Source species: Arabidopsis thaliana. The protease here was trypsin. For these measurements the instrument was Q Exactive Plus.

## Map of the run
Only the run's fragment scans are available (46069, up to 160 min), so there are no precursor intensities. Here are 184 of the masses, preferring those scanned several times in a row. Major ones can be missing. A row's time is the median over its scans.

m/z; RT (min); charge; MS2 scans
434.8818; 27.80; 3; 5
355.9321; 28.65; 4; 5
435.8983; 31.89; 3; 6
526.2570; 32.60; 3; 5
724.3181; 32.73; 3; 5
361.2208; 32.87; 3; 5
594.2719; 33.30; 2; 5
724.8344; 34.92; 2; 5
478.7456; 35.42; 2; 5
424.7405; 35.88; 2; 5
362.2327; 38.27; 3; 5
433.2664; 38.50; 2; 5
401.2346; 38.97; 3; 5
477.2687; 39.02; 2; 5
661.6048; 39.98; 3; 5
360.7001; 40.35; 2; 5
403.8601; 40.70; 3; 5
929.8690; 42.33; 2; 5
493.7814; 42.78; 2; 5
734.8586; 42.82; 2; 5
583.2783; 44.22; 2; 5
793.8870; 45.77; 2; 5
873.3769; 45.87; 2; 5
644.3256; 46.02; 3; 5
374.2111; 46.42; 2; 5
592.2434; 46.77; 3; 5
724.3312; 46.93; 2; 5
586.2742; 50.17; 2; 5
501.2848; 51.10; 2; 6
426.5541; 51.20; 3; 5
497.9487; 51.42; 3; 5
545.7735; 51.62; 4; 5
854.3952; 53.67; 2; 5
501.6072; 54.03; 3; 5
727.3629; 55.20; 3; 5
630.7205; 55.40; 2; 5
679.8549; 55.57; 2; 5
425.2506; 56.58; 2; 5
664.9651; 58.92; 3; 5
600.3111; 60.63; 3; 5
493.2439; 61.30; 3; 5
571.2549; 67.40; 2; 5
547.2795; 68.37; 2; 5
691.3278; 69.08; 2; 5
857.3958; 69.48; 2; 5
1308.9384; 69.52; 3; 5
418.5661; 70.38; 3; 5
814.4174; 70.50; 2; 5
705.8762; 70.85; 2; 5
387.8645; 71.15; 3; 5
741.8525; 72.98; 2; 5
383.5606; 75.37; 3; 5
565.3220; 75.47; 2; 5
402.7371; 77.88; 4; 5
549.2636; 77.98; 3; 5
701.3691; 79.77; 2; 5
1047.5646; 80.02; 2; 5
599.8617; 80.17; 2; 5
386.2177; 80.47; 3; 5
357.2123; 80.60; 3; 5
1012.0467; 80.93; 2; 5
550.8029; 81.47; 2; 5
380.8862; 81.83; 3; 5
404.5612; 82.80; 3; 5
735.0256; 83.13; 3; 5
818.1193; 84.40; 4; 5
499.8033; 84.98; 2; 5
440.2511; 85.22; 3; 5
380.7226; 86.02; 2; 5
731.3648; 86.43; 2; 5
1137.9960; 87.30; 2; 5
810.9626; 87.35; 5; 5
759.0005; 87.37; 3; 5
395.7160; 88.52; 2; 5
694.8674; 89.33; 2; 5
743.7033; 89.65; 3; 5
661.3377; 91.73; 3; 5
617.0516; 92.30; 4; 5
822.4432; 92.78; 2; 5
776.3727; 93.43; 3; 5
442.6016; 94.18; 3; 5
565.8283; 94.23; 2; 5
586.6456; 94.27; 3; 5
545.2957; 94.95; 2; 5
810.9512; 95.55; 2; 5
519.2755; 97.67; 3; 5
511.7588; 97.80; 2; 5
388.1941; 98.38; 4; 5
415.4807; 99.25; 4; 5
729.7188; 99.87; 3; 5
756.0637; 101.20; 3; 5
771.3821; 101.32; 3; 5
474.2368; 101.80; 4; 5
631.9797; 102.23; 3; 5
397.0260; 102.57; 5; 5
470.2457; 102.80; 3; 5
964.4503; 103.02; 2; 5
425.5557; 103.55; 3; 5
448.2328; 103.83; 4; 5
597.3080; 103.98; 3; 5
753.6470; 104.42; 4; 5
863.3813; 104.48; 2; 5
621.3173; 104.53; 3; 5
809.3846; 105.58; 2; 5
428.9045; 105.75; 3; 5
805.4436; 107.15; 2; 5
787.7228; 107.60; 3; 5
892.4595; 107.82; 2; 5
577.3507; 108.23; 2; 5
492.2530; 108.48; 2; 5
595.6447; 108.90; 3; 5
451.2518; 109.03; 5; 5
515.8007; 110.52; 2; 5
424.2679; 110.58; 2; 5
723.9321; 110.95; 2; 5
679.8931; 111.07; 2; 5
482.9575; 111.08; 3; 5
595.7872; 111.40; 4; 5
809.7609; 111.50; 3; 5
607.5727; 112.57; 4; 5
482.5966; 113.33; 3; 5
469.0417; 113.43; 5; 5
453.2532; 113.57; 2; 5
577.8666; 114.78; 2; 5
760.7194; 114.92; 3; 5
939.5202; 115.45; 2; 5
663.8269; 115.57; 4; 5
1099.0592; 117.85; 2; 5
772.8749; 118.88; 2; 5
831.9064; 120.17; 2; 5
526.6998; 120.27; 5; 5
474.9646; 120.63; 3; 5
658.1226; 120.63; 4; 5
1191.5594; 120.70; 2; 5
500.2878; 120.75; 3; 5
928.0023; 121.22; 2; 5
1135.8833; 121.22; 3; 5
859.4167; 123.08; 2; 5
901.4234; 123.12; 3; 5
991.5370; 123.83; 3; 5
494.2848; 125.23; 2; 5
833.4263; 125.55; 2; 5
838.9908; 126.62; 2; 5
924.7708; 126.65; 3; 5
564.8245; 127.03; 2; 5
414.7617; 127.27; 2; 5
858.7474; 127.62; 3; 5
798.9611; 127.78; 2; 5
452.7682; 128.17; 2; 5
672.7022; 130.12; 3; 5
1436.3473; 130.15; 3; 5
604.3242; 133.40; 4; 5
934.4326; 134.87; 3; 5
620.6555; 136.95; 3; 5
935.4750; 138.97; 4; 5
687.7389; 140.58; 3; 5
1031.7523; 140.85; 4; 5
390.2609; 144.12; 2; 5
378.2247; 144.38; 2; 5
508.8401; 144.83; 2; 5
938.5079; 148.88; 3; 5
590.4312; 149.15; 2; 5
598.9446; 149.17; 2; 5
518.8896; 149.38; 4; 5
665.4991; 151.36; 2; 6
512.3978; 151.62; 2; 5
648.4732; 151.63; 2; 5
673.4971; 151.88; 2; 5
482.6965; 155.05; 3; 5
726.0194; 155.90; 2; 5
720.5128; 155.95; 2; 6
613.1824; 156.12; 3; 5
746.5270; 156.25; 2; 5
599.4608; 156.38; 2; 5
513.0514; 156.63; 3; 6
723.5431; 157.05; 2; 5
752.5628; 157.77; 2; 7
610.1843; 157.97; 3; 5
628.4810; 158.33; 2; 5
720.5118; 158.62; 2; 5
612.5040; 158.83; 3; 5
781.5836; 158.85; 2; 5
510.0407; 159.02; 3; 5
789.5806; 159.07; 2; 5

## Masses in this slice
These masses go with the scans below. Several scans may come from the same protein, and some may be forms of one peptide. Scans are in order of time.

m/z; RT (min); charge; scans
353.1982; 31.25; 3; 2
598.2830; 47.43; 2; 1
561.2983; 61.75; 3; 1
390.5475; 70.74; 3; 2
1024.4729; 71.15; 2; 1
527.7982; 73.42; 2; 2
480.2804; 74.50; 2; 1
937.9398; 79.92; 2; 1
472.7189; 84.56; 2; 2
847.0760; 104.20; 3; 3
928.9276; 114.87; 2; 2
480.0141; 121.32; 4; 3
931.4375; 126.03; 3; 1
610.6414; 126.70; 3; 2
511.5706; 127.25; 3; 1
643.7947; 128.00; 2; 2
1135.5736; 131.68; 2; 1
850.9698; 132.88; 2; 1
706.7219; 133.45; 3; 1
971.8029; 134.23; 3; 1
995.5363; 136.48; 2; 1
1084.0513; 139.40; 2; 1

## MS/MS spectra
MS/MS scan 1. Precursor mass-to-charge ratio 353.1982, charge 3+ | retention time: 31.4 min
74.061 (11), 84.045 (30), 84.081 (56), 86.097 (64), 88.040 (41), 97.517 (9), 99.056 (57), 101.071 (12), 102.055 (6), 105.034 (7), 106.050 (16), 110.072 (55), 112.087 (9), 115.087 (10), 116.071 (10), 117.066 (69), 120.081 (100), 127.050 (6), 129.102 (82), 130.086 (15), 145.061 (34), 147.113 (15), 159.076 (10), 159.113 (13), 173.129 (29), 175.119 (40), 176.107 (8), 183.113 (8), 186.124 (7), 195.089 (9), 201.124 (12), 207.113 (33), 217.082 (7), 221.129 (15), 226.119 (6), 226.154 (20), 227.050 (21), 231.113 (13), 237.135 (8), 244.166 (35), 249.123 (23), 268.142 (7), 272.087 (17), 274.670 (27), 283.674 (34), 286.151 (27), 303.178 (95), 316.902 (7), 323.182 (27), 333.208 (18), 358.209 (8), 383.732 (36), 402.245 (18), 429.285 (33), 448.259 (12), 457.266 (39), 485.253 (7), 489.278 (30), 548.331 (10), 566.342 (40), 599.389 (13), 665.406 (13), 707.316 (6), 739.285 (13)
Assignments:
- y1 +K, 147.113
- y1^2, 74.061
- y2 +P, 244.166
- y4 +GK, 429.285
- y5 +H, 566.342
- y5^2, 283.674
- y6 +V, 665.406
- y6^2, 333.208
- y7^2 +T, 383.732
- y8^2 +F, 457.266
- b2 +GS, 145.061
- y1-H2O, 129.102
- y1-NH3, 130.086
- y2-H2O, 226.154
- y8-H2O^2, 448.259
- b2-H2O, 127.050
- a2, 117.066
- internal HGK, 323.182
- internal FTVH, 485.253
- immonium K-NH3, 84.081
- immonium H, 110.072
- immonium F, 120.081
Best match: GSFTVHGKPK, 99%

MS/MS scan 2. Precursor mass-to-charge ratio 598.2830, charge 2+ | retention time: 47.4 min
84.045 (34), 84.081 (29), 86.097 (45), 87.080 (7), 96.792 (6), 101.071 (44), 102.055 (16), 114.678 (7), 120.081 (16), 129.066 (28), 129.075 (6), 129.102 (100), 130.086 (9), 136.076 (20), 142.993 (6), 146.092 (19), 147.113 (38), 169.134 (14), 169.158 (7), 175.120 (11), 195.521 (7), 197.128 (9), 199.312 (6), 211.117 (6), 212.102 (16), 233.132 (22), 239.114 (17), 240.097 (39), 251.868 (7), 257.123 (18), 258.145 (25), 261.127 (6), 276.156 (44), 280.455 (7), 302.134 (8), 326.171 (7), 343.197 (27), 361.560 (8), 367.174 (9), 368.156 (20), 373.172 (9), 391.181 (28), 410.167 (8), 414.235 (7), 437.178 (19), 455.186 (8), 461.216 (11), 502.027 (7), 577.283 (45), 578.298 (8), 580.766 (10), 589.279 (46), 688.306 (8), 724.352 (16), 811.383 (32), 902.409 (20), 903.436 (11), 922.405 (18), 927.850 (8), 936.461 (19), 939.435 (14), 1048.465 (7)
Assignments:
- y1 +K, 147.113
- y2 +E, 276.156
- y3 +D, 391.181
- y5 +SV, 577.283
- y6 +F, 724.352
- y7 +S, 811.383
- y8 +Q, 939.435
- b2 +QQ, 257.123
- y1-H2O, 129.102
- y1-NH3, 130.086
- y2-H2O, 258.145
- y3-H2O, 373.172
- y8-NH3, 922.405
- y8-H2O^2, 461.216
- b2-H2O, 239.114
- b2-NH3, 240.097
- b3-H2O, 367.174
- b3-NH3, 368.156
- b4-NH3, 455.186
- b6-H2O, 688.306
- b8-H2O, 902.409
- a1, 101.071
- parent-H2O^2, 589.279
- internal SVD, 302.134
- immonium E-H2O, 84.045
- immonium K-NH3, 84.081
- immonium E, 102.055
- immonium F, 120.081
Best match: QQQSFSVDEK, 99%

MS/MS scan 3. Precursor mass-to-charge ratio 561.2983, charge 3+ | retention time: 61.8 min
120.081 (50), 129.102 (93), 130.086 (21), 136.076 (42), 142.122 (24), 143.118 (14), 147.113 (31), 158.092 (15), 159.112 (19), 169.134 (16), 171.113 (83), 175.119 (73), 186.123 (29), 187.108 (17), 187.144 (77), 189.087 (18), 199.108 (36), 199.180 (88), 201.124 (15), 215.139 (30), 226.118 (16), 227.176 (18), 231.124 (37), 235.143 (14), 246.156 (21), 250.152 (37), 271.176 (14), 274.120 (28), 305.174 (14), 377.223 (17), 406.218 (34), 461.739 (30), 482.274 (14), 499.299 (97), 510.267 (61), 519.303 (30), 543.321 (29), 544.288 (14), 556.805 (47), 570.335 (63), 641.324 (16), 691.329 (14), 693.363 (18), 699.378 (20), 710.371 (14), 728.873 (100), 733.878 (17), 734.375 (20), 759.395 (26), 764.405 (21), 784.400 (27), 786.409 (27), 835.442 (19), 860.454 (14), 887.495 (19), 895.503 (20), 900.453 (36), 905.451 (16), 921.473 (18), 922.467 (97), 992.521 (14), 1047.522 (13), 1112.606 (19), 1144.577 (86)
Assignments:
- y1 +R, 175.119
- y4 +PLN, 499.299
- y4^2, 250.152
- y5 +A, 570.335
- y6 +E, 699.378
- y7 +S, 786.409
- y8 +N, 900.453
- y9 +F, 1047.522
- y10 +P, 1144.577
- y11^2 +H, 641.324
- y13^2 +GK, 733.878
- y14^2 +T, 784.400
- b2 +LT, 215.139
- y1-NH3, 158.092
- y4-NH3, 482.274
- b5-H2O, 519.303
- b7-NH3, 764.405
- a2, 187.144
- immonium F, 120.081
- y13^2+i, 734.375
Best match: LTGKHPFNSEAPLNR picked at isotope +1, 99%

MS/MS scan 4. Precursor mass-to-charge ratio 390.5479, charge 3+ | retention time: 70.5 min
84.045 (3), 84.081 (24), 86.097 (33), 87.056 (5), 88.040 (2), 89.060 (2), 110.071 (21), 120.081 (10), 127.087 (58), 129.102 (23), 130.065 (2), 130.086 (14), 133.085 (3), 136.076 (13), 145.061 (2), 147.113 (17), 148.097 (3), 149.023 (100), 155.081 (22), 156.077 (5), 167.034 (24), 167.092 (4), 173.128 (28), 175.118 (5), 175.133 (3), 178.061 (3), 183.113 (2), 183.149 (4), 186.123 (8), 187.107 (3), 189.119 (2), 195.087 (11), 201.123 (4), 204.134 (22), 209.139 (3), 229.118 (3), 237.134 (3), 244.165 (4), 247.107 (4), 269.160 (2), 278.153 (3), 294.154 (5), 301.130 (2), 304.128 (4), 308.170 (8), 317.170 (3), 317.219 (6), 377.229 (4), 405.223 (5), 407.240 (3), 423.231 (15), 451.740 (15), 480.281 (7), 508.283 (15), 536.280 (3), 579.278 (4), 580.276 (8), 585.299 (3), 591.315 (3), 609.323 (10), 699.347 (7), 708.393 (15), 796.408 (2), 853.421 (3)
Assignments:
- y1 +K, 147.113
- y2 +G, 204.134
- y3 +L, 317.219
- y4 +Y, 480.281
- y5 +E, 609.323
- y6 +V, 708.393
- y7^2 +H, 423.231
- y8^2 +G, 451.740
- y9^2 +L, 508.283
- b2 +GP, 155.081
- b8, 853.421
- y1-H2O, 129.102
- y1-NH3, 130.086
- y2-H2O, 186.123
- y2-NH3, 187.107
- y5-H2O, 591.315
- a2, 127.087
- internal GH-CO, 167.092
- internal GH, 195.087
- internal VE-CO, 201.123
- internal HV-CO, 209.139
- internal VE, 229.118
- internal HV, 237.134
- internal GHV, 294.154
- internal LGH, 308.170
- internal PLGH, 405.223
- internal LGHV, 407.240
- immonium E-H2O, 84.045
- immonium K-NH3, 84.081
- immonium L/I, 86.097
- immonium H, 110.071
- immonium Y, 136.076
Best match: GPLGHVEYLGK, 99%

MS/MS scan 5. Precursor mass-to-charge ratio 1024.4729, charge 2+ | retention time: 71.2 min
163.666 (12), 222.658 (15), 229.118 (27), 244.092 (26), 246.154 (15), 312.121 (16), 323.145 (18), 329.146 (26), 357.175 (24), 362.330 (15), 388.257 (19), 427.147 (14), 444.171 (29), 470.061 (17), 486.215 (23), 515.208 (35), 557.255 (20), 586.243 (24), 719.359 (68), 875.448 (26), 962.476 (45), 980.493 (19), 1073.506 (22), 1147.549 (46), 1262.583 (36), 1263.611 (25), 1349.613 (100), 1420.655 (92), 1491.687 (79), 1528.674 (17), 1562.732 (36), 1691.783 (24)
Assignments:
- y3 +LQK, 388.257
- y6 +SDE, 719.359
- y8 +GV, 875.448
- y9 +S, 962.476
- y11 +GQ, 1147.549
- y12 +D, 1262.583
- y13 +S, 1349.613
- y14 +A, 1420.655
- y15 +A, 1491.687
- y16 +A, 1562.732
- y17 +E, 1691.783
- b2 +ID, 229.118
- b3 +Q, 357.175
- b4 +E, 486.215
- b5 +A, 557.255
- y10-NH3, 1073.506
- internal DQ, 244.092
- internal QEA, 329.146
- internal DQEA, 444.171
Best match: IDQEAAASDGQSGVSDELQK, 99%

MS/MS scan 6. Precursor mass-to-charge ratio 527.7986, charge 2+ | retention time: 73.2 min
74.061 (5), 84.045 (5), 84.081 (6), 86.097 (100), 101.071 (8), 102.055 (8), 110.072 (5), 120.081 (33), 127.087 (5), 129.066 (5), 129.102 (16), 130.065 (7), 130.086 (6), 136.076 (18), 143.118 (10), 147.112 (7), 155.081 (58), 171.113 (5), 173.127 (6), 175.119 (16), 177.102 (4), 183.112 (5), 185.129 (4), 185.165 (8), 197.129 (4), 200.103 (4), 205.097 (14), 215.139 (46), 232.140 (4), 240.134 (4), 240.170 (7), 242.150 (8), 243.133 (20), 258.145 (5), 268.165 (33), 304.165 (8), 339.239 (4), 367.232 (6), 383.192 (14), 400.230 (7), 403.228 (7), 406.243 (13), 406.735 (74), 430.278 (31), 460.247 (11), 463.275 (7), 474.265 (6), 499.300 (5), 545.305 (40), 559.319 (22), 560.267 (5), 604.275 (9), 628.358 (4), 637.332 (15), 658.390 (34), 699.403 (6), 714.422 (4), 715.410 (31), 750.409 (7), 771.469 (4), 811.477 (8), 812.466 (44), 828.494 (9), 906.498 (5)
Assignments:
- y1 +R, 175.119
- y4 +GVV, 430.278
- y5 +N[+0.9840], 545.305
- y6 +L, 658.390
- y7 +G, 715.410
- y8 +P, 812.466
- y8^2, 406.735
- b2 +LE, 243.133
- a2, 215.139
- internal PG-CO, 127.087
- internal GL-CO, 143.118
- internal PG, 155.081
- internal GL, 171.113
- internal PGL, 268.165
- internal PGLN[+0.9840], 383.192
- immonium E-H2O, 84.045
- immonium L/I, 86.097
- immonium E, 102.055
Best match: LEPGLN[+0.9840]GVVR, 99%

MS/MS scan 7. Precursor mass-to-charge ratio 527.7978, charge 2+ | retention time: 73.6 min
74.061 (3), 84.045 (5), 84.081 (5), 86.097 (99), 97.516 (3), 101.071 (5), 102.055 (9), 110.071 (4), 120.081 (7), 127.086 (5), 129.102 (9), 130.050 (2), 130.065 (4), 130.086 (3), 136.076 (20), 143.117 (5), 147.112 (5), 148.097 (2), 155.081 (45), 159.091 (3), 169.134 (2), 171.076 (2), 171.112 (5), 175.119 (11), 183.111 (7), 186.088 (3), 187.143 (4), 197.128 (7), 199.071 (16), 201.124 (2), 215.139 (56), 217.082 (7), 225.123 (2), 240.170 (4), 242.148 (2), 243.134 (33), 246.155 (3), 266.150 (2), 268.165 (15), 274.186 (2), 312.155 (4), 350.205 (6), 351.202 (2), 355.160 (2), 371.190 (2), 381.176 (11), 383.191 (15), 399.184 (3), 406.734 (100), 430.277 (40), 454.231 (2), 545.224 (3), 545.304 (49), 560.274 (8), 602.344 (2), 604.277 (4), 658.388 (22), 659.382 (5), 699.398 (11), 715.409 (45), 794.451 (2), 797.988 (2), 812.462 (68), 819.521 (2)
The same precursor as scan 6 and at about the same time. The peaks in common include that scan's b2, y1, y4, y5, y6, y7, y8 and y8^2.
Assignments:
- y1 +R, 175.119
- y2 +V, 274.186
- y4 +GV, 430.277
- y5 +N[+0.9840], 545.304
- y6 +L, 658.388
- y7 +G, 715.409
- y8 +P, 812.462
- y8^2, 406.734
- b2 +LE, 243.134
- b2-H2O, 225.123
- a2, 215.139
- internal PG-CO, 127.086
- internal GL-CO, 143.117
- internal PG, 155.081
- internal GL, 171.112
- internal PGL, 268.165
- internal N[+0.9840]GVV, 371.190
- internal PGLN[+0.9840], 383.191
- immonium E-H2O, 84.045
- immonium L/I, 86.097
- immonium E, 102.055
Best match: LEPGLN[+0.9840]GVVR, 99%

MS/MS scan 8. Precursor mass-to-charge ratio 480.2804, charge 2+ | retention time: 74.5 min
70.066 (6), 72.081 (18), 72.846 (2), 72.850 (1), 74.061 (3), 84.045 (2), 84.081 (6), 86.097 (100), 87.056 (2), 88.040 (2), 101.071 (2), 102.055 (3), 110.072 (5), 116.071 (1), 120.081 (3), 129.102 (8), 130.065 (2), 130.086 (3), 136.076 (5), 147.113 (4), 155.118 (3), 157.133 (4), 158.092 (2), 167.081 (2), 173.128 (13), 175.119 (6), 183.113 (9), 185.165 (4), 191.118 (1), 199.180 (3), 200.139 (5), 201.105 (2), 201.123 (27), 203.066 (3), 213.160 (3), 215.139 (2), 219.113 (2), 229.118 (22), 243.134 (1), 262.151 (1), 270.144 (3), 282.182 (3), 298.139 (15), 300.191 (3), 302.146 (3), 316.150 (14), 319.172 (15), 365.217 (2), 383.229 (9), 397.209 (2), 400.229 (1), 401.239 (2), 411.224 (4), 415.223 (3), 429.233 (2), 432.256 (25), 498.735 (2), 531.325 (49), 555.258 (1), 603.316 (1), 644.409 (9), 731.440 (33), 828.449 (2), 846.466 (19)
Assignments:
- y1 +R, 175.119
- y2 +S, 262.151
- y3 +G, 319.172
- y4 +L, 432.256
- y5 +V, 531.325
- y6 +I, 644.409
- y7 +S, 731.440
- y8 +D, 846.466
- b2 +LD, 229.118
- b3 +S, 316.150
- b4 +I, 429.233
- y1-NH3, 158.092
- y3-NH3, 302.146
- y8-H2O, 828.449
- b3-H2O, 298.139
- b4-H2O, 411.224
- a2, 201.123
- a4, 401.239
- internal IV-CO, 185.165
- internal DS, 203.066
- internal IV, 213.160
- internal SIV-H2O, 282.182
- internal SIV, 300.191
- immonium V, 72.081
- immonium L/I, 86.097
- immonium D, 88.040
Best match: LDSIVLGSR, 99%

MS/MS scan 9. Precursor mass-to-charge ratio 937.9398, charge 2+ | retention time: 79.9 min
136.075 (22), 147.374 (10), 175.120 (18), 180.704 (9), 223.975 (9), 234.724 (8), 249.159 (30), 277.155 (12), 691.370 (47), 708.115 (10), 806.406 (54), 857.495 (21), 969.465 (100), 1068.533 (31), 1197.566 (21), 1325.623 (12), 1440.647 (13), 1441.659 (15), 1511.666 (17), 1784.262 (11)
Assignments:
- y1 +R, 175.120
- y7, 691.370
- y8 +N[+0.9840], 806.406
- y9 +Y, 969.465
- y10 +V, 1068.533
- y11 +E, 1197.566
- y12 +Q, 1325.623
- y13 +D, 1440.647
- b2 +IY, 277.155
- b14-NH3, 1511.666
- a2, 249.159
- immonium Y, 136.075
- y13+i, 1441.659
Best match: IYSADQEVYN[+0.9840]GSVTTAR, 99%

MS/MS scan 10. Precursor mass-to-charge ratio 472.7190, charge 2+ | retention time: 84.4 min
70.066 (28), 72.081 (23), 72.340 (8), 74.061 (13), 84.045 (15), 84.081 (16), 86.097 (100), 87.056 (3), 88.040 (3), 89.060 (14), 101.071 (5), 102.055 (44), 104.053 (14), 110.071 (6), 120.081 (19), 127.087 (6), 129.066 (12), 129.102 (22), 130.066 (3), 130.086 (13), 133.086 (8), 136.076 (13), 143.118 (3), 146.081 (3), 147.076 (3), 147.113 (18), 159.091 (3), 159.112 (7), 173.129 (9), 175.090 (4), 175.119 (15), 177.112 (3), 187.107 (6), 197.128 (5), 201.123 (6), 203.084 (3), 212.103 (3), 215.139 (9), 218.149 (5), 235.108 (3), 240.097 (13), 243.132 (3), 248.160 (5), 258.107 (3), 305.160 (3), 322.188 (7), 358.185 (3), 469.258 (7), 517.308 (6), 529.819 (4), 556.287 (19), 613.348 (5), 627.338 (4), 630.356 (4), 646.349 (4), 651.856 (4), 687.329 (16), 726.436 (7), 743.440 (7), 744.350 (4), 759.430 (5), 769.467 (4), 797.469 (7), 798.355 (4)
Assignments:
- y1 +R, 175.119
- y2 +F, 322.188
- y3 +F, 469.258
- y4 +S, 556.287
- y5 +M, 687.329
- b2 +EQ, 258.107
- y2-NH3, 305.160
- y6-NH3, 798.355
- b2-H2O, 240.097
- a1, 102.055
- immonium E-H2O, 84.045
- immonium Q, 101.071
- immonium M, 104.053
- immonium F, 120.081
Best match: EQMSFFR, 98%

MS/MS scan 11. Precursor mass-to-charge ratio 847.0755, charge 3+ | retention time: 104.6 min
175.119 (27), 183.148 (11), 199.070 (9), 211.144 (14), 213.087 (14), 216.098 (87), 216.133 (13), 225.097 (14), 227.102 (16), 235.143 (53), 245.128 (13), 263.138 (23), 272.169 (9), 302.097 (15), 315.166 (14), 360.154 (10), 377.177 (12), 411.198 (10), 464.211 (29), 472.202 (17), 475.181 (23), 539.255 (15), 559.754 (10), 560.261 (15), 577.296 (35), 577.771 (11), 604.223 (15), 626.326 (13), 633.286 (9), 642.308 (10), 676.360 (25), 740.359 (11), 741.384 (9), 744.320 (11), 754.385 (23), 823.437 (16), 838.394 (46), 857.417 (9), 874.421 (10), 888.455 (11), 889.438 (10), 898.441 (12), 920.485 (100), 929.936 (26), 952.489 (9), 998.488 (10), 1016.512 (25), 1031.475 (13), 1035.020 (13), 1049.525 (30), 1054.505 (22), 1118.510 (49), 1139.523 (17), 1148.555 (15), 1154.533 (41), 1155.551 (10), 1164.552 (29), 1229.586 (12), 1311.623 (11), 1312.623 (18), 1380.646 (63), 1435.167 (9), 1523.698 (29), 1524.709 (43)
Assignments:
- y1 +R, 175.119
- y3 +SD, 377.177
- y4 +S, 464.211
- y5 +L, 577.296
- y6 +V, 676.360
- y7 +F, 823.437
- y8 +P, 920.485
- y9 +E, 1049.525
- y10 +D, 1164.552
- y11 +F, 1311.623
- y13 +PD, 1523.698
- y18^2, 1031.475
- b2 +VY, 263.138
- b8, 888.455
- b9 +Q, 1016.512
- y3-NH3, 360.154
- y5-NH3, 560.261
- b2-H2O, 245.128
- a2, 235.143
- internal PQGQ, 411.198
- internal PDFD, 475.181
- internal PQGQQ, 539.255
- internal PDFDE, 604.223
- y13+i, 1524.709
Best match: VYSKPQGQQPDFDEPFVLSSDR, 99%

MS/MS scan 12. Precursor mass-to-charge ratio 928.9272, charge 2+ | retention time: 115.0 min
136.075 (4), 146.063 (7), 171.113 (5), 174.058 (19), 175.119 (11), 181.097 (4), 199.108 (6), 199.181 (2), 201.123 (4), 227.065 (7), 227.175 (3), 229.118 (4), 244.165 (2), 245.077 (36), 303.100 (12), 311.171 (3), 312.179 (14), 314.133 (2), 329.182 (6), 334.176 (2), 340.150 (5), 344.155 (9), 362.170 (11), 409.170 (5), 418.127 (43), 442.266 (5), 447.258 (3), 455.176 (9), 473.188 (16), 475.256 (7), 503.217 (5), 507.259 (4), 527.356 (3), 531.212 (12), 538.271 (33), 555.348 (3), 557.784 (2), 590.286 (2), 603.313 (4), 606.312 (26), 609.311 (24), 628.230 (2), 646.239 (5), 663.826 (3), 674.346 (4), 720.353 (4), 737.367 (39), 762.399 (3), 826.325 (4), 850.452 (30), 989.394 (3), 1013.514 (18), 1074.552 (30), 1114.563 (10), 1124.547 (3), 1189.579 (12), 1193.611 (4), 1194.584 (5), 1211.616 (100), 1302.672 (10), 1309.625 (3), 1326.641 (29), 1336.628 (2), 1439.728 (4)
Assignments:
- y1 +R, 175.119
- y2 +H, 312.179
- y4 +PE, 538.271
- y5 +A, 609.311
- y6 +Q, 737.367
- y7 +I, 850.452
- y8 +Y, 1013.514
- y8^2, 507.259
- y9 +T, 1114.563
- y9^2, 557.784
- y10 +P, 1211.616
- y10^2, 606.312
- y11 +D, 1326.641
- y11^2, 663.826
- y12 +L, 1439.728
- b1 +[+42.0106]-M, 174.058
- b2 +E, 303.100
- b3 +D, 418.127
- b4 +L, 531.212
- b5 +D, 646.239
- y10-H2O, 1193.611
- y10-NH3, 1194.584
- y11-NH3, 1309.625
- b5-H2O, 628.230
- b7-H2O, 826.325
- b8-H2O, 989.394
- a1, 146.063
- a4, 503.217
- internal PT-CO, 171.113
- internal PT-H2O, 181.097
- internal PT, 199.108
- internal DL-CO, 201.123
- internal ED-H2O, 227.065
- internal DL, 229.118
- internal ED, 245.077
- internal DPT, 314.133
- internal PTY, 362.170
- internal EDLD, 473.188
- internal PTYI, 475.256
- internal PTYIQ, 603.313
- internal PTYIQA, 674.346
- immonium Y, 136.075
Best match: [+42.0106]-MEDLDPTYIQAPEHR, 99%

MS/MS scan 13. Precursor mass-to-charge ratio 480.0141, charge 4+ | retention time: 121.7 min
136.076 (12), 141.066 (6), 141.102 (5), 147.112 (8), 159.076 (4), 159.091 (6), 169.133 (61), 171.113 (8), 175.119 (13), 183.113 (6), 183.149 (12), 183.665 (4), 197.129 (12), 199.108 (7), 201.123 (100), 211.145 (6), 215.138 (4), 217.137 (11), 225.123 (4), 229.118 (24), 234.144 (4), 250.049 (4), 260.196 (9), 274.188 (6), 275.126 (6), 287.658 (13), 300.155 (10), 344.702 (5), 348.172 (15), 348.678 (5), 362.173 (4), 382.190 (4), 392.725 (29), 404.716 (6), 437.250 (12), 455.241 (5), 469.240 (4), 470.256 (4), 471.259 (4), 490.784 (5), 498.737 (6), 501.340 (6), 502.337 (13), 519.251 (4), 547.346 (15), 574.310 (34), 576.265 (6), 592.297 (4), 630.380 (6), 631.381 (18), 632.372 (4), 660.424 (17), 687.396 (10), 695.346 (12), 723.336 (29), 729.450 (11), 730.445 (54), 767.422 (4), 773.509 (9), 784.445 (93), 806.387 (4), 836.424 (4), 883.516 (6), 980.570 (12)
Assignments:
- y1 +R, 175.119
- y2 +V, 274.188
- y3 +Y, 437.250
- y4 +H, 574.310
- y4^2, 287.658
- y5 +L, 687.396
- y6 +P, 784.445
- y6^2, 392.725
- y7 +V, 883.516
- y8 +P, 980.570
- y8^2, 490.784
- b3 +LMH, 382.190
- b4 +H, 519.251
- b5 +G, 576.265
- b6 +F, 723.336
- b6^2, 362.173
- b7 +I, 836.424
- b8^2 +T, 469.240
- y6-NH3, 767.422
- a2, 217.137
- a6, 695.346
- internal HGFI, 455.241
- immonium Y, 136.076
Best match: LMHHGFITPVPLHYVR, 99%

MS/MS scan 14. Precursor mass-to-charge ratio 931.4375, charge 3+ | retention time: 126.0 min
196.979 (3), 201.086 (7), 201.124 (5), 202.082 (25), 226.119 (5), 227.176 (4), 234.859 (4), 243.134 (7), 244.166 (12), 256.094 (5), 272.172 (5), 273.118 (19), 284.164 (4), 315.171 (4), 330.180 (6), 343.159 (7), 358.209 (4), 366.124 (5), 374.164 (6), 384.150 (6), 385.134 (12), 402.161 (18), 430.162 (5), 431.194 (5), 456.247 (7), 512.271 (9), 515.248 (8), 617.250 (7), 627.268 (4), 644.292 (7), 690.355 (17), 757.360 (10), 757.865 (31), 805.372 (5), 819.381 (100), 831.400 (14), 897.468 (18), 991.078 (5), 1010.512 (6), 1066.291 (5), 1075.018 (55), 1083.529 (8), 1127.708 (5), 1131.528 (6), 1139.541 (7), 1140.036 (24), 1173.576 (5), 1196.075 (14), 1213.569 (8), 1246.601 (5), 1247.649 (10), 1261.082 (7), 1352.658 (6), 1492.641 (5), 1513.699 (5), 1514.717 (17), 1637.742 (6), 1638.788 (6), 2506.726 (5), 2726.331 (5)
Assignments:
- y5, 690.355
- y6 +D, 805.372
- y13, 1637.742
- y13^2, 819.381
- y18^2, 1075.018
- y19^2 +E, 1139.541
- y20^2 +L, 1196.075
- b2 +SN, 202.082
- b3 +A, 273.118
- b4 +E, 402.161
- b5 +L, 515.248
- b6 +E, 644.292
- b3-NH3, 256.094
- b4-H2O, 384.150
- b4-NH3, 385.134
- b6-NH3, 627.268
- a4, 374.164
- internal AE, 201.086
- internal EL, 243.134
- internal PSVLD, 512.271
Best match: SNAELEPSVLDPRDEYTADSWIER, 90%

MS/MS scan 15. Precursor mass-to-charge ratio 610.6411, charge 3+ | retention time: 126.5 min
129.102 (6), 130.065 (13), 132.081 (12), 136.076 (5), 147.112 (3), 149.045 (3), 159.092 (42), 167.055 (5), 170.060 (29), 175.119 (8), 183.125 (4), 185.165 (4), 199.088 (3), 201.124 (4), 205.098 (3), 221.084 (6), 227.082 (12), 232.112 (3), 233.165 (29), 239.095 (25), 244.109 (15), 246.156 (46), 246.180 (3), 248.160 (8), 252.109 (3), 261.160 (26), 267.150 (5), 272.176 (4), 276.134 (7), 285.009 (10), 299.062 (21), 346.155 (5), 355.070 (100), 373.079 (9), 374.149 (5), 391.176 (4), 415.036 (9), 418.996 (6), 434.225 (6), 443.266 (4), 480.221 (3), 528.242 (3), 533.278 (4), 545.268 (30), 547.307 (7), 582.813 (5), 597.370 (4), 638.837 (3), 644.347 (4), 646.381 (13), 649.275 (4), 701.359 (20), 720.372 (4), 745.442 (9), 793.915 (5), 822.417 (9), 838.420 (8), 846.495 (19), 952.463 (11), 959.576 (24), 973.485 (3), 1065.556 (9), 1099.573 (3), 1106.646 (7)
Assignments:
- y1 +R, 175.119
- y2 +A, 246.156
- y5 +PSD, 545.268
- y6 +V, 644.347
- y7 +G, 701.359
- y8 +H, 838.420
- y9 +N, 952.463
- y10 +L, 1065.556
- y10^2, 533.278
- y11^2 +V, 582.813
- y13^2 +FQ, 720.372
- y14^2 +F, 793.915
- y15^2 +G, 822.417
- b2 +WG, 244.109
- b3 +F, 391.176
- y5-NH3, 528.242
- b5-NH3, 649.275
- immonium W, 159.092
Best match: WGFFQVLNHGVPSDAR, 99%
Likely interfering peptide: IFLTVVLADTK/2 at m/z 610.37, with y1 147.112, y2 248.160, b2 261.160, y4 434.225, y5 547.307, y6 646.381, y8 846.495, y9 959.576, y10 1106.646

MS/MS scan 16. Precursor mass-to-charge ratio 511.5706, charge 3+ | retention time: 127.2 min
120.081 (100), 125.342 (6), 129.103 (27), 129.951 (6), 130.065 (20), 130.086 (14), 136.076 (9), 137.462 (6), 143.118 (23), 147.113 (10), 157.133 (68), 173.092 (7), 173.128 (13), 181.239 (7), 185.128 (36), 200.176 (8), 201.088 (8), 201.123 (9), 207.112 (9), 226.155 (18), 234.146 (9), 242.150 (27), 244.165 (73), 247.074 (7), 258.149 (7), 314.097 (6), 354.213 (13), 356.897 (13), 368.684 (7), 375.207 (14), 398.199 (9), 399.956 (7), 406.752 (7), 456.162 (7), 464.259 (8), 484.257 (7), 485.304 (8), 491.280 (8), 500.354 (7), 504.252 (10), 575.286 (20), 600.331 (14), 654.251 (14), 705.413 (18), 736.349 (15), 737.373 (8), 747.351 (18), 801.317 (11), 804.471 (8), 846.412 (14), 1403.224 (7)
Assignments: -
Best match: unknown
Part of the spectrum fits: KGPAFMDVLAEMPK/3 at m/z 511.93, with y1 147.113, y2 244.165, b4 354.213, y3 375.207, y4 504.252, y5 575.286, b7 747.351, b8 846.412

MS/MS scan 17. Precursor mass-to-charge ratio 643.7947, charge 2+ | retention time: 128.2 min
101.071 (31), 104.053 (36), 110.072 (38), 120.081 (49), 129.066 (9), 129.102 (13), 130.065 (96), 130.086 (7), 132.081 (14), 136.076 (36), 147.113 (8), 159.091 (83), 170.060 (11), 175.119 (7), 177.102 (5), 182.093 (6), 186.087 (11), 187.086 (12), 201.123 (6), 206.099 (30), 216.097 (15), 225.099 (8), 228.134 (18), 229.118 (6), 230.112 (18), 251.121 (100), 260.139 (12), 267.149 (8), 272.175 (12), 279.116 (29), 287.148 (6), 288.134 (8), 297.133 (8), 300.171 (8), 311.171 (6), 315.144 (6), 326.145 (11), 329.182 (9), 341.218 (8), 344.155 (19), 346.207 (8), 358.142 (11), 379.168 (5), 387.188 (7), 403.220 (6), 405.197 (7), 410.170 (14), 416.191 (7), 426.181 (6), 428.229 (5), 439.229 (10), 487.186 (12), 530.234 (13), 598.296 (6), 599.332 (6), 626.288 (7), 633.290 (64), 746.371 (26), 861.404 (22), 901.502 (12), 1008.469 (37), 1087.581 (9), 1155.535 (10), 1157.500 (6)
Assignments:
- y1 +K, 147.113
- y3 +EE, 405.197
- y5 +PM, 633.290
- y6 +L, 746.371
- y7 +D, 861.404
- y8 +F, 1008.469
- y9 +F, 1155.535
- b2 +MF, 279.116
- b3 +F, 426.181
- y1-H2O, 129.102
- y1-NH3, 130.086
- y3-H2O, 387.188
- a2, 251.121
- internal PME, 358.142
- internal FFD, 410.170
- internal PMEE, 487.186
- immonium M, 104.053
- immonium F, 120.081
Best match: MFFDLPMEEK, 99%

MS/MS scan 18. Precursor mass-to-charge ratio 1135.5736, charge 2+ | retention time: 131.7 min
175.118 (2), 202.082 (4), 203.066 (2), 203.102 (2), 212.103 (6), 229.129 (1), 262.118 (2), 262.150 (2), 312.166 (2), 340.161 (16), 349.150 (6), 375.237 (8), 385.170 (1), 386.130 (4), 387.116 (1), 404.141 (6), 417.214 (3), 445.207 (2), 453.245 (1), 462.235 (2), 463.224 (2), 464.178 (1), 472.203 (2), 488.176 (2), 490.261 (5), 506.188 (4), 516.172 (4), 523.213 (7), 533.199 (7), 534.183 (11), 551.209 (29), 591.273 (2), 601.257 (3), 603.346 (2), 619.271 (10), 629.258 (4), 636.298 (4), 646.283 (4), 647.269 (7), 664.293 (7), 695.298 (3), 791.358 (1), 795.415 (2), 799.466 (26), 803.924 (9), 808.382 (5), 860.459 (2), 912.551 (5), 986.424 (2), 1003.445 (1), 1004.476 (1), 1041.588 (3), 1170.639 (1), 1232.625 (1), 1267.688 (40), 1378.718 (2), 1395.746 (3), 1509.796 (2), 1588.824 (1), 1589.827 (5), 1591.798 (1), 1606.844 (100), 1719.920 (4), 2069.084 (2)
Assignments:
- y1 +R, 175.118
- y2 +S, 262.150
- y3 +L, 375.237
- y4 +D, 490.261
- y5 +I, 603.346
- y7 +PV, 799.466
- y8 +I, 912.551
- y9 +E, 1041.588
- y10 +E, 1170.639
- y11 +P, 1267.688
- y12 +Q, 1395.746
- y13 +N, 1509.796
- y14 +P, 1606.844
- y14^2, 803.924
- y15 +I, 1719.920
- y15^2, 860.459
- b2 +SD, 203.066
- b4 +SN, 404.141
- b5 +F, 551.209
- b6 +I, 664.293
- b9 +PNQ, 1003.445
- y12-NH3, 1378.718
- y14-H2O, 1588.824
- y14-NH3, 1589.827
- y14-NH3^2, 795.415
- b4-H2O, 386.130
- b4-NH3, 387.116
- b5-H2O, 533.199
- b5-NH3, 534.183
- b6-H2O, 646.283
- b6-NH3, 647.269
- b9-NH3, 986.424
- a5, 523.213
- a6, 636.298
- internal SN, 202.082
- internal PN, 212.103
- internal NF, 262.118
- internal PNQ, 340.161
- internal SNF, 349.150
- internal IPNQ, 453.245
- internal SNFI, 462.235
- internal DSNF, 464.178
- internal PNQPEE, 695.298
Best match: SDSNFIPNQPEEIPVIDLSR, 99%

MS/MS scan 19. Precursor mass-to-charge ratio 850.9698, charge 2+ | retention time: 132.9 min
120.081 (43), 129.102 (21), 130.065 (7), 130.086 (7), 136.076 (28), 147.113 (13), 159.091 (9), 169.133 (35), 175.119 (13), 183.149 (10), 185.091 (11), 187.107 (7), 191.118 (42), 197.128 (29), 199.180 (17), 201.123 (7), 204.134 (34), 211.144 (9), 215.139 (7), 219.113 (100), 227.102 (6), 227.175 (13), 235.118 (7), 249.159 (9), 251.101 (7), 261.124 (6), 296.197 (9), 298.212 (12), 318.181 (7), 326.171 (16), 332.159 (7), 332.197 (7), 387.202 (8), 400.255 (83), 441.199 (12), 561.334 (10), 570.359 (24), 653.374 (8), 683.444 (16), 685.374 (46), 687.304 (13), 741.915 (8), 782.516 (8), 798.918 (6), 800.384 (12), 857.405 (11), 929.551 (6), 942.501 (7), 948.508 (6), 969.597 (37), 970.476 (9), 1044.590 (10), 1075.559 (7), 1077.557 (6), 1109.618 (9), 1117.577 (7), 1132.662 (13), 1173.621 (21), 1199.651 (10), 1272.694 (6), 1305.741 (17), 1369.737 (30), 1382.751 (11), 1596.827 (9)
Assignments:
- y1 +K, 147.113
- y2 +G, 204.134
- y4 +PV, 400.255
- y6 +GL, 570.359
- y7 +L, 683.444
- y8 +V, 782.516
- y9 +M[+15.9949], 929.551
- y11 +ED, 1173.621
- y12 +V, 1272.694
- y13 +P, 1369.737
- y13^2, 685.374
- y14^2 +L, 741.915
- b2 +FA, 219.113
- b3 +L, 332.197
- y1-H2O, 129.102
- y1-NH3, 130.086
- y2-NH3, 187.107
- y11-CH4SO, 1109.618
- y13-CH4SO, 1305.741
- y13-CH4SO^2, 653.374
- a2, 191.118
- internal PV-CO, 169.133
- internal LP-CO, 183.149
- internal PV, 197.128
- internal LP, 211.144
- internal PVE, 326.171
- internal PVED, 441.199
- internal PVEDM[+15.9949]V, 687.304
- immonium F, 120.081
Best match: FALPVEDM[+15.9949]VLGLPVGK, 99%

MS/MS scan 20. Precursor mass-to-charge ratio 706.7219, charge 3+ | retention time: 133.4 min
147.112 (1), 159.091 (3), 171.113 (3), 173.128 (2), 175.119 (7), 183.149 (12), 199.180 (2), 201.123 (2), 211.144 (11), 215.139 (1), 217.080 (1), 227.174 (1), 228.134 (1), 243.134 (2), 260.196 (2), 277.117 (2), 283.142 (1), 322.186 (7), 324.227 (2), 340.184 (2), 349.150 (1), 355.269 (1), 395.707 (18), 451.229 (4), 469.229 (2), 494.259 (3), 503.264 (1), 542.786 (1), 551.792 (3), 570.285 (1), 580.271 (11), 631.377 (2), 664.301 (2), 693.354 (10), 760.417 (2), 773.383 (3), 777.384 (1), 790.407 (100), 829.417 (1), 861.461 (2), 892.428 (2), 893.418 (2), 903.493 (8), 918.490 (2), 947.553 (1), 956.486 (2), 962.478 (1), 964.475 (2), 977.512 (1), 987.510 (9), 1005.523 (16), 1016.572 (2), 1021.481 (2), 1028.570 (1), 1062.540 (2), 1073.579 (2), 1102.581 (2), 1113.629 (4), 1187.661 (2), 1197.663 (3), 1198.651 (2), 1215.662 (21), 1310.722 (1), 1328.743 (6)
Assignments:
- y1 +R, 175.119
- y2 +F, 322.186
- y3 +E, 451.229
- y4 +E, 580.271
- y5 +L, 693.354
- y6 +P, 790.407
- y6^2, 395.707
- y7 +I, 903.493
- y8 +L, 1016.572
- y9 +P, 1113.629
- b3 +KIL, 355.269
- b5 +FE, 631.377
- b6 +E, 760.417
- b7 +T, 861.461
- b8 +G, 918.490
- b9 +S, 1005.523
- b9^2, 503.264
- b10 +P, 1102.581
- b10^2, 551.792
- b11 +L, 1215.662
- b12 +I, 1328.743
- y6-NH3, 773.383
- b9-H2O, 987.510
- b9-H2O^2, 494.259
- b10-H2O^2, 542.786
- b12-H2O, 1310.722
- a11, 1187.661
- internal PL-CO, 183.149
- internal IL-CO, 199.180
- internal PL, 211.144
- internal LE-CO, 215.139
- internal IL, 227.174
- internal LE, 243.134
- internal FE, 277.117
- internal PLI, 324.227
- internal PLE, 340.184
- internal PLEE, 469.229
Best match: KILFEETGSPLIPLEEFR, 99%

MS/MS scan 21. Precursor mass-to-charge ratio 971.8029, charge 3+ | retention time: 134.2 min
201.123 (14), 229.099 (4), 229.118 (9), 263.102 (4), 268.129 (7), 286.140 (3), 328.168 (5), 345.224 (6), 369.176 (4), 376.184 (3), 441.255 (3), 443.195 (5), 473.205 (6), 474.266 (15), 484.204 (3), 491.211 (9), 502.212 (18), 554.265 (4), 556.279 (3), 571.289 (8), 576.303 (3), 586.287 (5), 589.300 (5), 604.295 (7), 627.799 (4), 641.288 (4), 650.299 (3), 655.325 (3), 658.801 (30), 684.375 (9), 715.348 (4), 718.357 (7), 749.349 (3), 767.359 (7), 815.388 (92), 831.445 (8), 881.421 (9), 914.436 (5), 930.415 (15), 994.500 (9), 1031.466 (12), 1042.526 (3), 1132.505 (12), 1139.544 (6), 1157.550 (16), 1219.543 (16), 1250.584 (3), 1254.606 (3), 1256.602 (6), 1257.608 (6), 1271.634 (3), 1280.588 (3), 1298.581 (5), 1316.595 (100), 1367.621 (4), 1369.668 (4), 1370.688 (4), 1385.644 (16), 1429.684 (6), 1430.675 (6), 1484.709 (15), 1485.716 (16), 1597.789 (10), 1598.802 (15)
Assignments:
- y3 +GLR, 345.224
- y4 +E, 474.266
- y5 +D, 589.300
- y7 +PE, 815.388
- y8 +D, 930.415
- y9 +T, 1031.466
- y10 +T, 1132.505
- y11 +S, 1219.543
- y12 +P, 1316.595
- y12^2, 658.801
- y13 +I, 1429.684
- y13^2, 715.348
- b2 +EV, 229.118
- b3 +F, 376.184
- b4 +D, 491.211
- b5 +I, 604.295
- b6 +Y, 767.359
- b7 +F, 914.436
- b8 +K, 1042.526
- b9 +D, 1157.550
- b10 +P, 1254.606
- b10^2, 627.799
- b11 +M, 1385.644
- b12 +V, 1484.709
- b13 +I, 1597.789
- y5-H2O, 571.289
- y12-H2O, 1298.581
- y12-NH3^2, 650.299
- b4-H2O, 473.205
- b5-H2O, 586.287
- b6-H2O, 749.349
- b9-H2O, 1139.544
- b11-H2O, 1367.621
- a2, 201.123
- a5, 576.303
- internal PM, 229.099
- internal FD, 263.102
- internal PST-H2O, 268.129
- internal PST, 286.140
- internal PMV, 328.168
- internal PMVI, 441.255
- internal DPMV, 443.195
- internal PSTTD, 502.212
- y13+i, 1430.675
- b12+i, 1485.716
- b13+i, 1598.802
Best match: EVFDIYFKDPMVIPSTTDPEDEGLR, 99%

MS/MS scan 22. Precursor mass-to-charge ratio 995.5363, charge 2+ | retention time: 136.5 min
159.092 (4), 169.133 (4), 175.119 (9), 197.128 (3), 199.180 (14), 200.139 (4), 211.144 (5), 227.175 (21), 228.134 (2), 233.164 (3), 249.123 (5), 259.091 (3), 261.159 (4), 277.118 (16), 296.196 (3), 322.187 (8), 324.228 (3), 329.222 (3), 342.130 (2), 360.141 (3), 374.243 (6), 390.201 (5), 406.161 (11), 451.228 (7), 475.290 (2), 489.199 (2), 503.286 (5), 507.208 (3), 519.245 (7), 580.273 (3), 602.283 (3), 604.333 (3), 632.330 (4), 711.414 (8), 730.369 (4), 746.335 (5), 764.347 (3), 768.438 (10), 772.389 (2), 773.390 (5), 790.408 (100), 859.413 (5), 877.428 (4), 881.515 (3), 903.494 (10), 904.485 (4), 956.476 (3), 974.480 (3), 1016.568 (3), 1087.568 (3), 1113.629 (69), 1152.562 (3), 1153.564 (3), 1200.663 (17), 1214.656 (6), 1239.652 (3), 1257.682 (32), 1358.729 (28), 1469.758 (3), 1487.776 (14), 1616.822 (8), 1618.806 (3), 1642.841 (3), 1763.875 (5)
Relative to scan 20, this peptide measures about 128.09 Da lighter. The peaks in common include that scan's y1, y2, y3, y4, y7, y8 and y9. Shifted by that mass: scan 20's b5 to 503.286 (b4 here), b6 to 632.330 (b5 here), b9 to 877.428 (b8 here), b10 to 974.480 (b9 here), b11 to 1087.568 (b10 here).
Assignments:
- y1 +R, 175.119
- y2 +F, 322.187
- y3 +E, 451.228
- y4 +E, 580.273
- y7 +IPL, 903.494
- y8 +L, 1016.568
- y9 +P, 1113.629
- y11 +GS, 1257.682
- y12 +T, 1358.729
- y13 +E, 1487.776
- y14 +E, 1616.822
- y15 +F, 1763.875
- b2 +IL, 227.175
- b3 +F, 374.243
- b4 +E, 503.286
- b5 +E, 632.330
- b8 +TGS, 877.428
- b9 +P, 974.480
- b10 +L, 1087.568
- b11 +I, 1200.663
- y6-NH3, 773.390
- y13-H2O, 1469.758
- b7-H2O, 772.389
- b8-H2O, 859.413
- b9-H2O, 956.476
- a2, 199.180
- a4, 475.290
- a5, 604.333
- internal PL, 211.144
- internal LF-CO, 233.164
- internal FE-CO, 249.123
- internal EE, 259.091
- internal LF, 261.159
- internal FE, 277.118
- internal PLI, 324.228
- internal EET-H2O, 342.130
- internal EET, 360.141
- internal LFE, 390.201
- internal FEE, 406.161
- internal FEET, 507.208
- internal LFEE, 519.245
Best match: ILFEETGSPLIPLEEFR, 90%

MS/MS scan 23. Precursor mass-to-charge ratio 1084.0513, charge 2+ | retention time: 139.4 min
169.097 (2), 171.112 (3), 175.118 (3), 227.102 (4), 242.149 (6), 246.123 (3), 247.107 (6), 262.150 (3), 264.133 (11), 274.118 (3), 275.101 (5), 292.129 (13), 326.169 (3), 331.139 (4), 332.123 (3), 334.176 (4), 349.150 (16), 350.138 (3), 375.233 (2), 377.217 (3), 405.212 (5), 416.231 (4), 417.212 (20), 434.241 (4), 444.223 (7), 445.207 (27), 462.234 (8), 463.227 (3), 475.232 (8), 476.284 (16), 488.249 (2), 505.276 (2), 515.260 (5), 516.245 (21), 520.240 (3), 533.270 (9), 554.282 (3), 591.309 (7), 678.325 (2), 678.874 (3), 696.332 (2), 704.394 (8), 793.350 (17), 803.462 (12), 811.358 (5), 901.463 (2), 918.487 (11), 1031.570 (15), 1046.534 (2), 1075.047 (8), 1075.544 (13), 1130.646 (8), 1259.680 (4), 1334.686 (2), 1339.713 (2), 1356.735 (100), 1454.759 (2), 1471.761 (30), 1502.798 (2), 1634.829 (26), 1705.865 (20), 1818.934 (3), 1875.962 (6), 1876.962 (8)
Assignments:
- y1 +R, 175.118
- y2 +S, 262.150
- y3 +L, 375.233
- y4 +T, 476.284
- y5 +D, 591.309
- y6 +L, 704.394
- y7 +V, 803.462
- y8 +D, 918.487
- y9 +L, 1031.570
- y10 +V, 1130.646
- y11 +E, 1259.680
- y12 +P, 1356.735
- y12^2, 678.874
- y13 +D, 1471.761
- y14 +Y, 1634.829
- y15 +A, 1705.865
- y16 +L, 1818.934
- y17 +G, 1875.962
- b2 +QY, 292.129
- b3 +G, 349.150
- b4 +L, 462.234
- b5 +A, 533.270
- b6 +Y, 696.332
- b7 +D, 811.358
- y8-NH3, 901.463
- y12-NH3, 1339.713
- b2-H2O, 274.118
- b2-NH3, 275.101
- b3-H2O, 331.139
- b3-NH3, 332.123
- b4-H2O, 444.223
- b4-NH3, 445.207
- b5-H2O, 515.260
- b5-NH3, 516.245
- b6-H2O, 678.325
- b7-H2O, 793.350
- a2, 264.133
- a4, 434.241
- a5, 505.276
- parent-H2O^2, 1075.047
- parent-NH3^2, 1075.544
- internal GL, 171.112
- internal PE, 227.102
- internal GLA, 242.149
- internal PEV, 326.169
- internal YGL, 334.176
- internal YGLA, 405.212
- internal PEVLD, 554.282
- y17+i, 1876.962
Best match: QYGLAYDPEVLDVLDTLSR, 99%

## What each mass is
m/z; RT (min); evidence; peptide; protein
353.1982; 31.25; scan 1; GSFTVHGKPK; NIA2
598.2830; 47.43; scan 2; QQQSFSVDEK; IQD32
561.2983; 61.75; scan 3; LTGKHPFNSEAPLNR picked at isotope +1; NIA2
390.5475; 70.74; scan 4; GPLGHVEYLGK; NIA2
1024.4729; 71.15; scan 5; IDQEAAASDGQSGVSDELQK; PEX14
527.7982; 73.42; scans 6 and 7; LEPGLN[+0.9840]GVVR; NIA2
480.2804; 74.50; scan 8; LDSIVLGSR; HRU1
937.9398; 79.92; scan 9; IYSADQEVYN[+0.9840]GSVTTAR; PEX14
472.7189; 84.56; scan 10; EQMSFFR; 2-OXOGLUTARATE
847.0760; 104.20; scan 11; VYSKPQGQQPDFDEPFVLSSDR; DRG1
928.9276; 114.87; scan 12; [+42.0106]-MEDLDPTYIQAPEHR; 2-OXOGLUTARATE
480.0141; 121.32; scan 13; LMHHGFITPVPLHYVR; NIA2 (or a close relative)
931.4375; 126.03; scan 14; SNAELEPSVLDPRDEYTADSWIER; NIA2
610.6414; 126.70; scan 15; WGFFQVLNHGVPSDAR; 2-OXOGLUTARATE
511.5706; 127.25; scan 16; unassigned; -
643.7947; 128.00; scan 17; MFFDLPMEEK; 2-OXOGLUTARATE
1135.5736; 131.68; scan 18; SDSNFIPNQPEEIPVIDLSR; 2-OXOGLUTARATE
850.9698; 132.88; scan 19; FALPVEDM[+15.9949]VLGLPVGK; NIA2
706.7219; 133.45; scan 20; KILFEETGSPLIPLEEFR; HRU1
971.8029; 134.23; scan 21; EVFDIYFKDPMVIPSTTDPEDEGLR; 2-OXOGLUTARATE
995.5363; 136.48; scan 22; ILFEETGSPLIPLEEFR; HRU1
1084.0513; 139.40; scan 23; QYGLAYDPEVLDVLDTLSR; HRU1

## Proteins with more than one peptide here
- Scans 1, 3, 4, 6, 7, 13, 14 and 19: 7 peptides of Nitrate reductase [NADH] 2 (NIA2, P11035). These scans cover residues 13-22, 84-107, 114-144, 682-697 and 764-784 of its 917 residues. 1 of the peptides could also come from a close relative.
- Scans 5 and 9: 2 peptides of Peroxisomal membrane protein PEX14 (PEX14, Q9FXT6). These scans cover residues 276-292 and 454-473 of its 507 residues.
- Scans 8, 20, 22 and 23: 4 peptides of AT3G03270 protein (HRU1, Q8LFK2). These scans cover residues 50-67, 74-92 and 120-128 of its 201 residues.
- Scans 10, 12, 15, 17, 18 and 21: 6 peptides of 2-oxoglutarate (2OG) and Fe(II)-dependent oxygenase superfamily protein (2-OXOGLUTARATE, Q9LJ65). These scans cover residues 1-35, 56-71, 80-89, 116-140 and 192-198 of its 349 residues.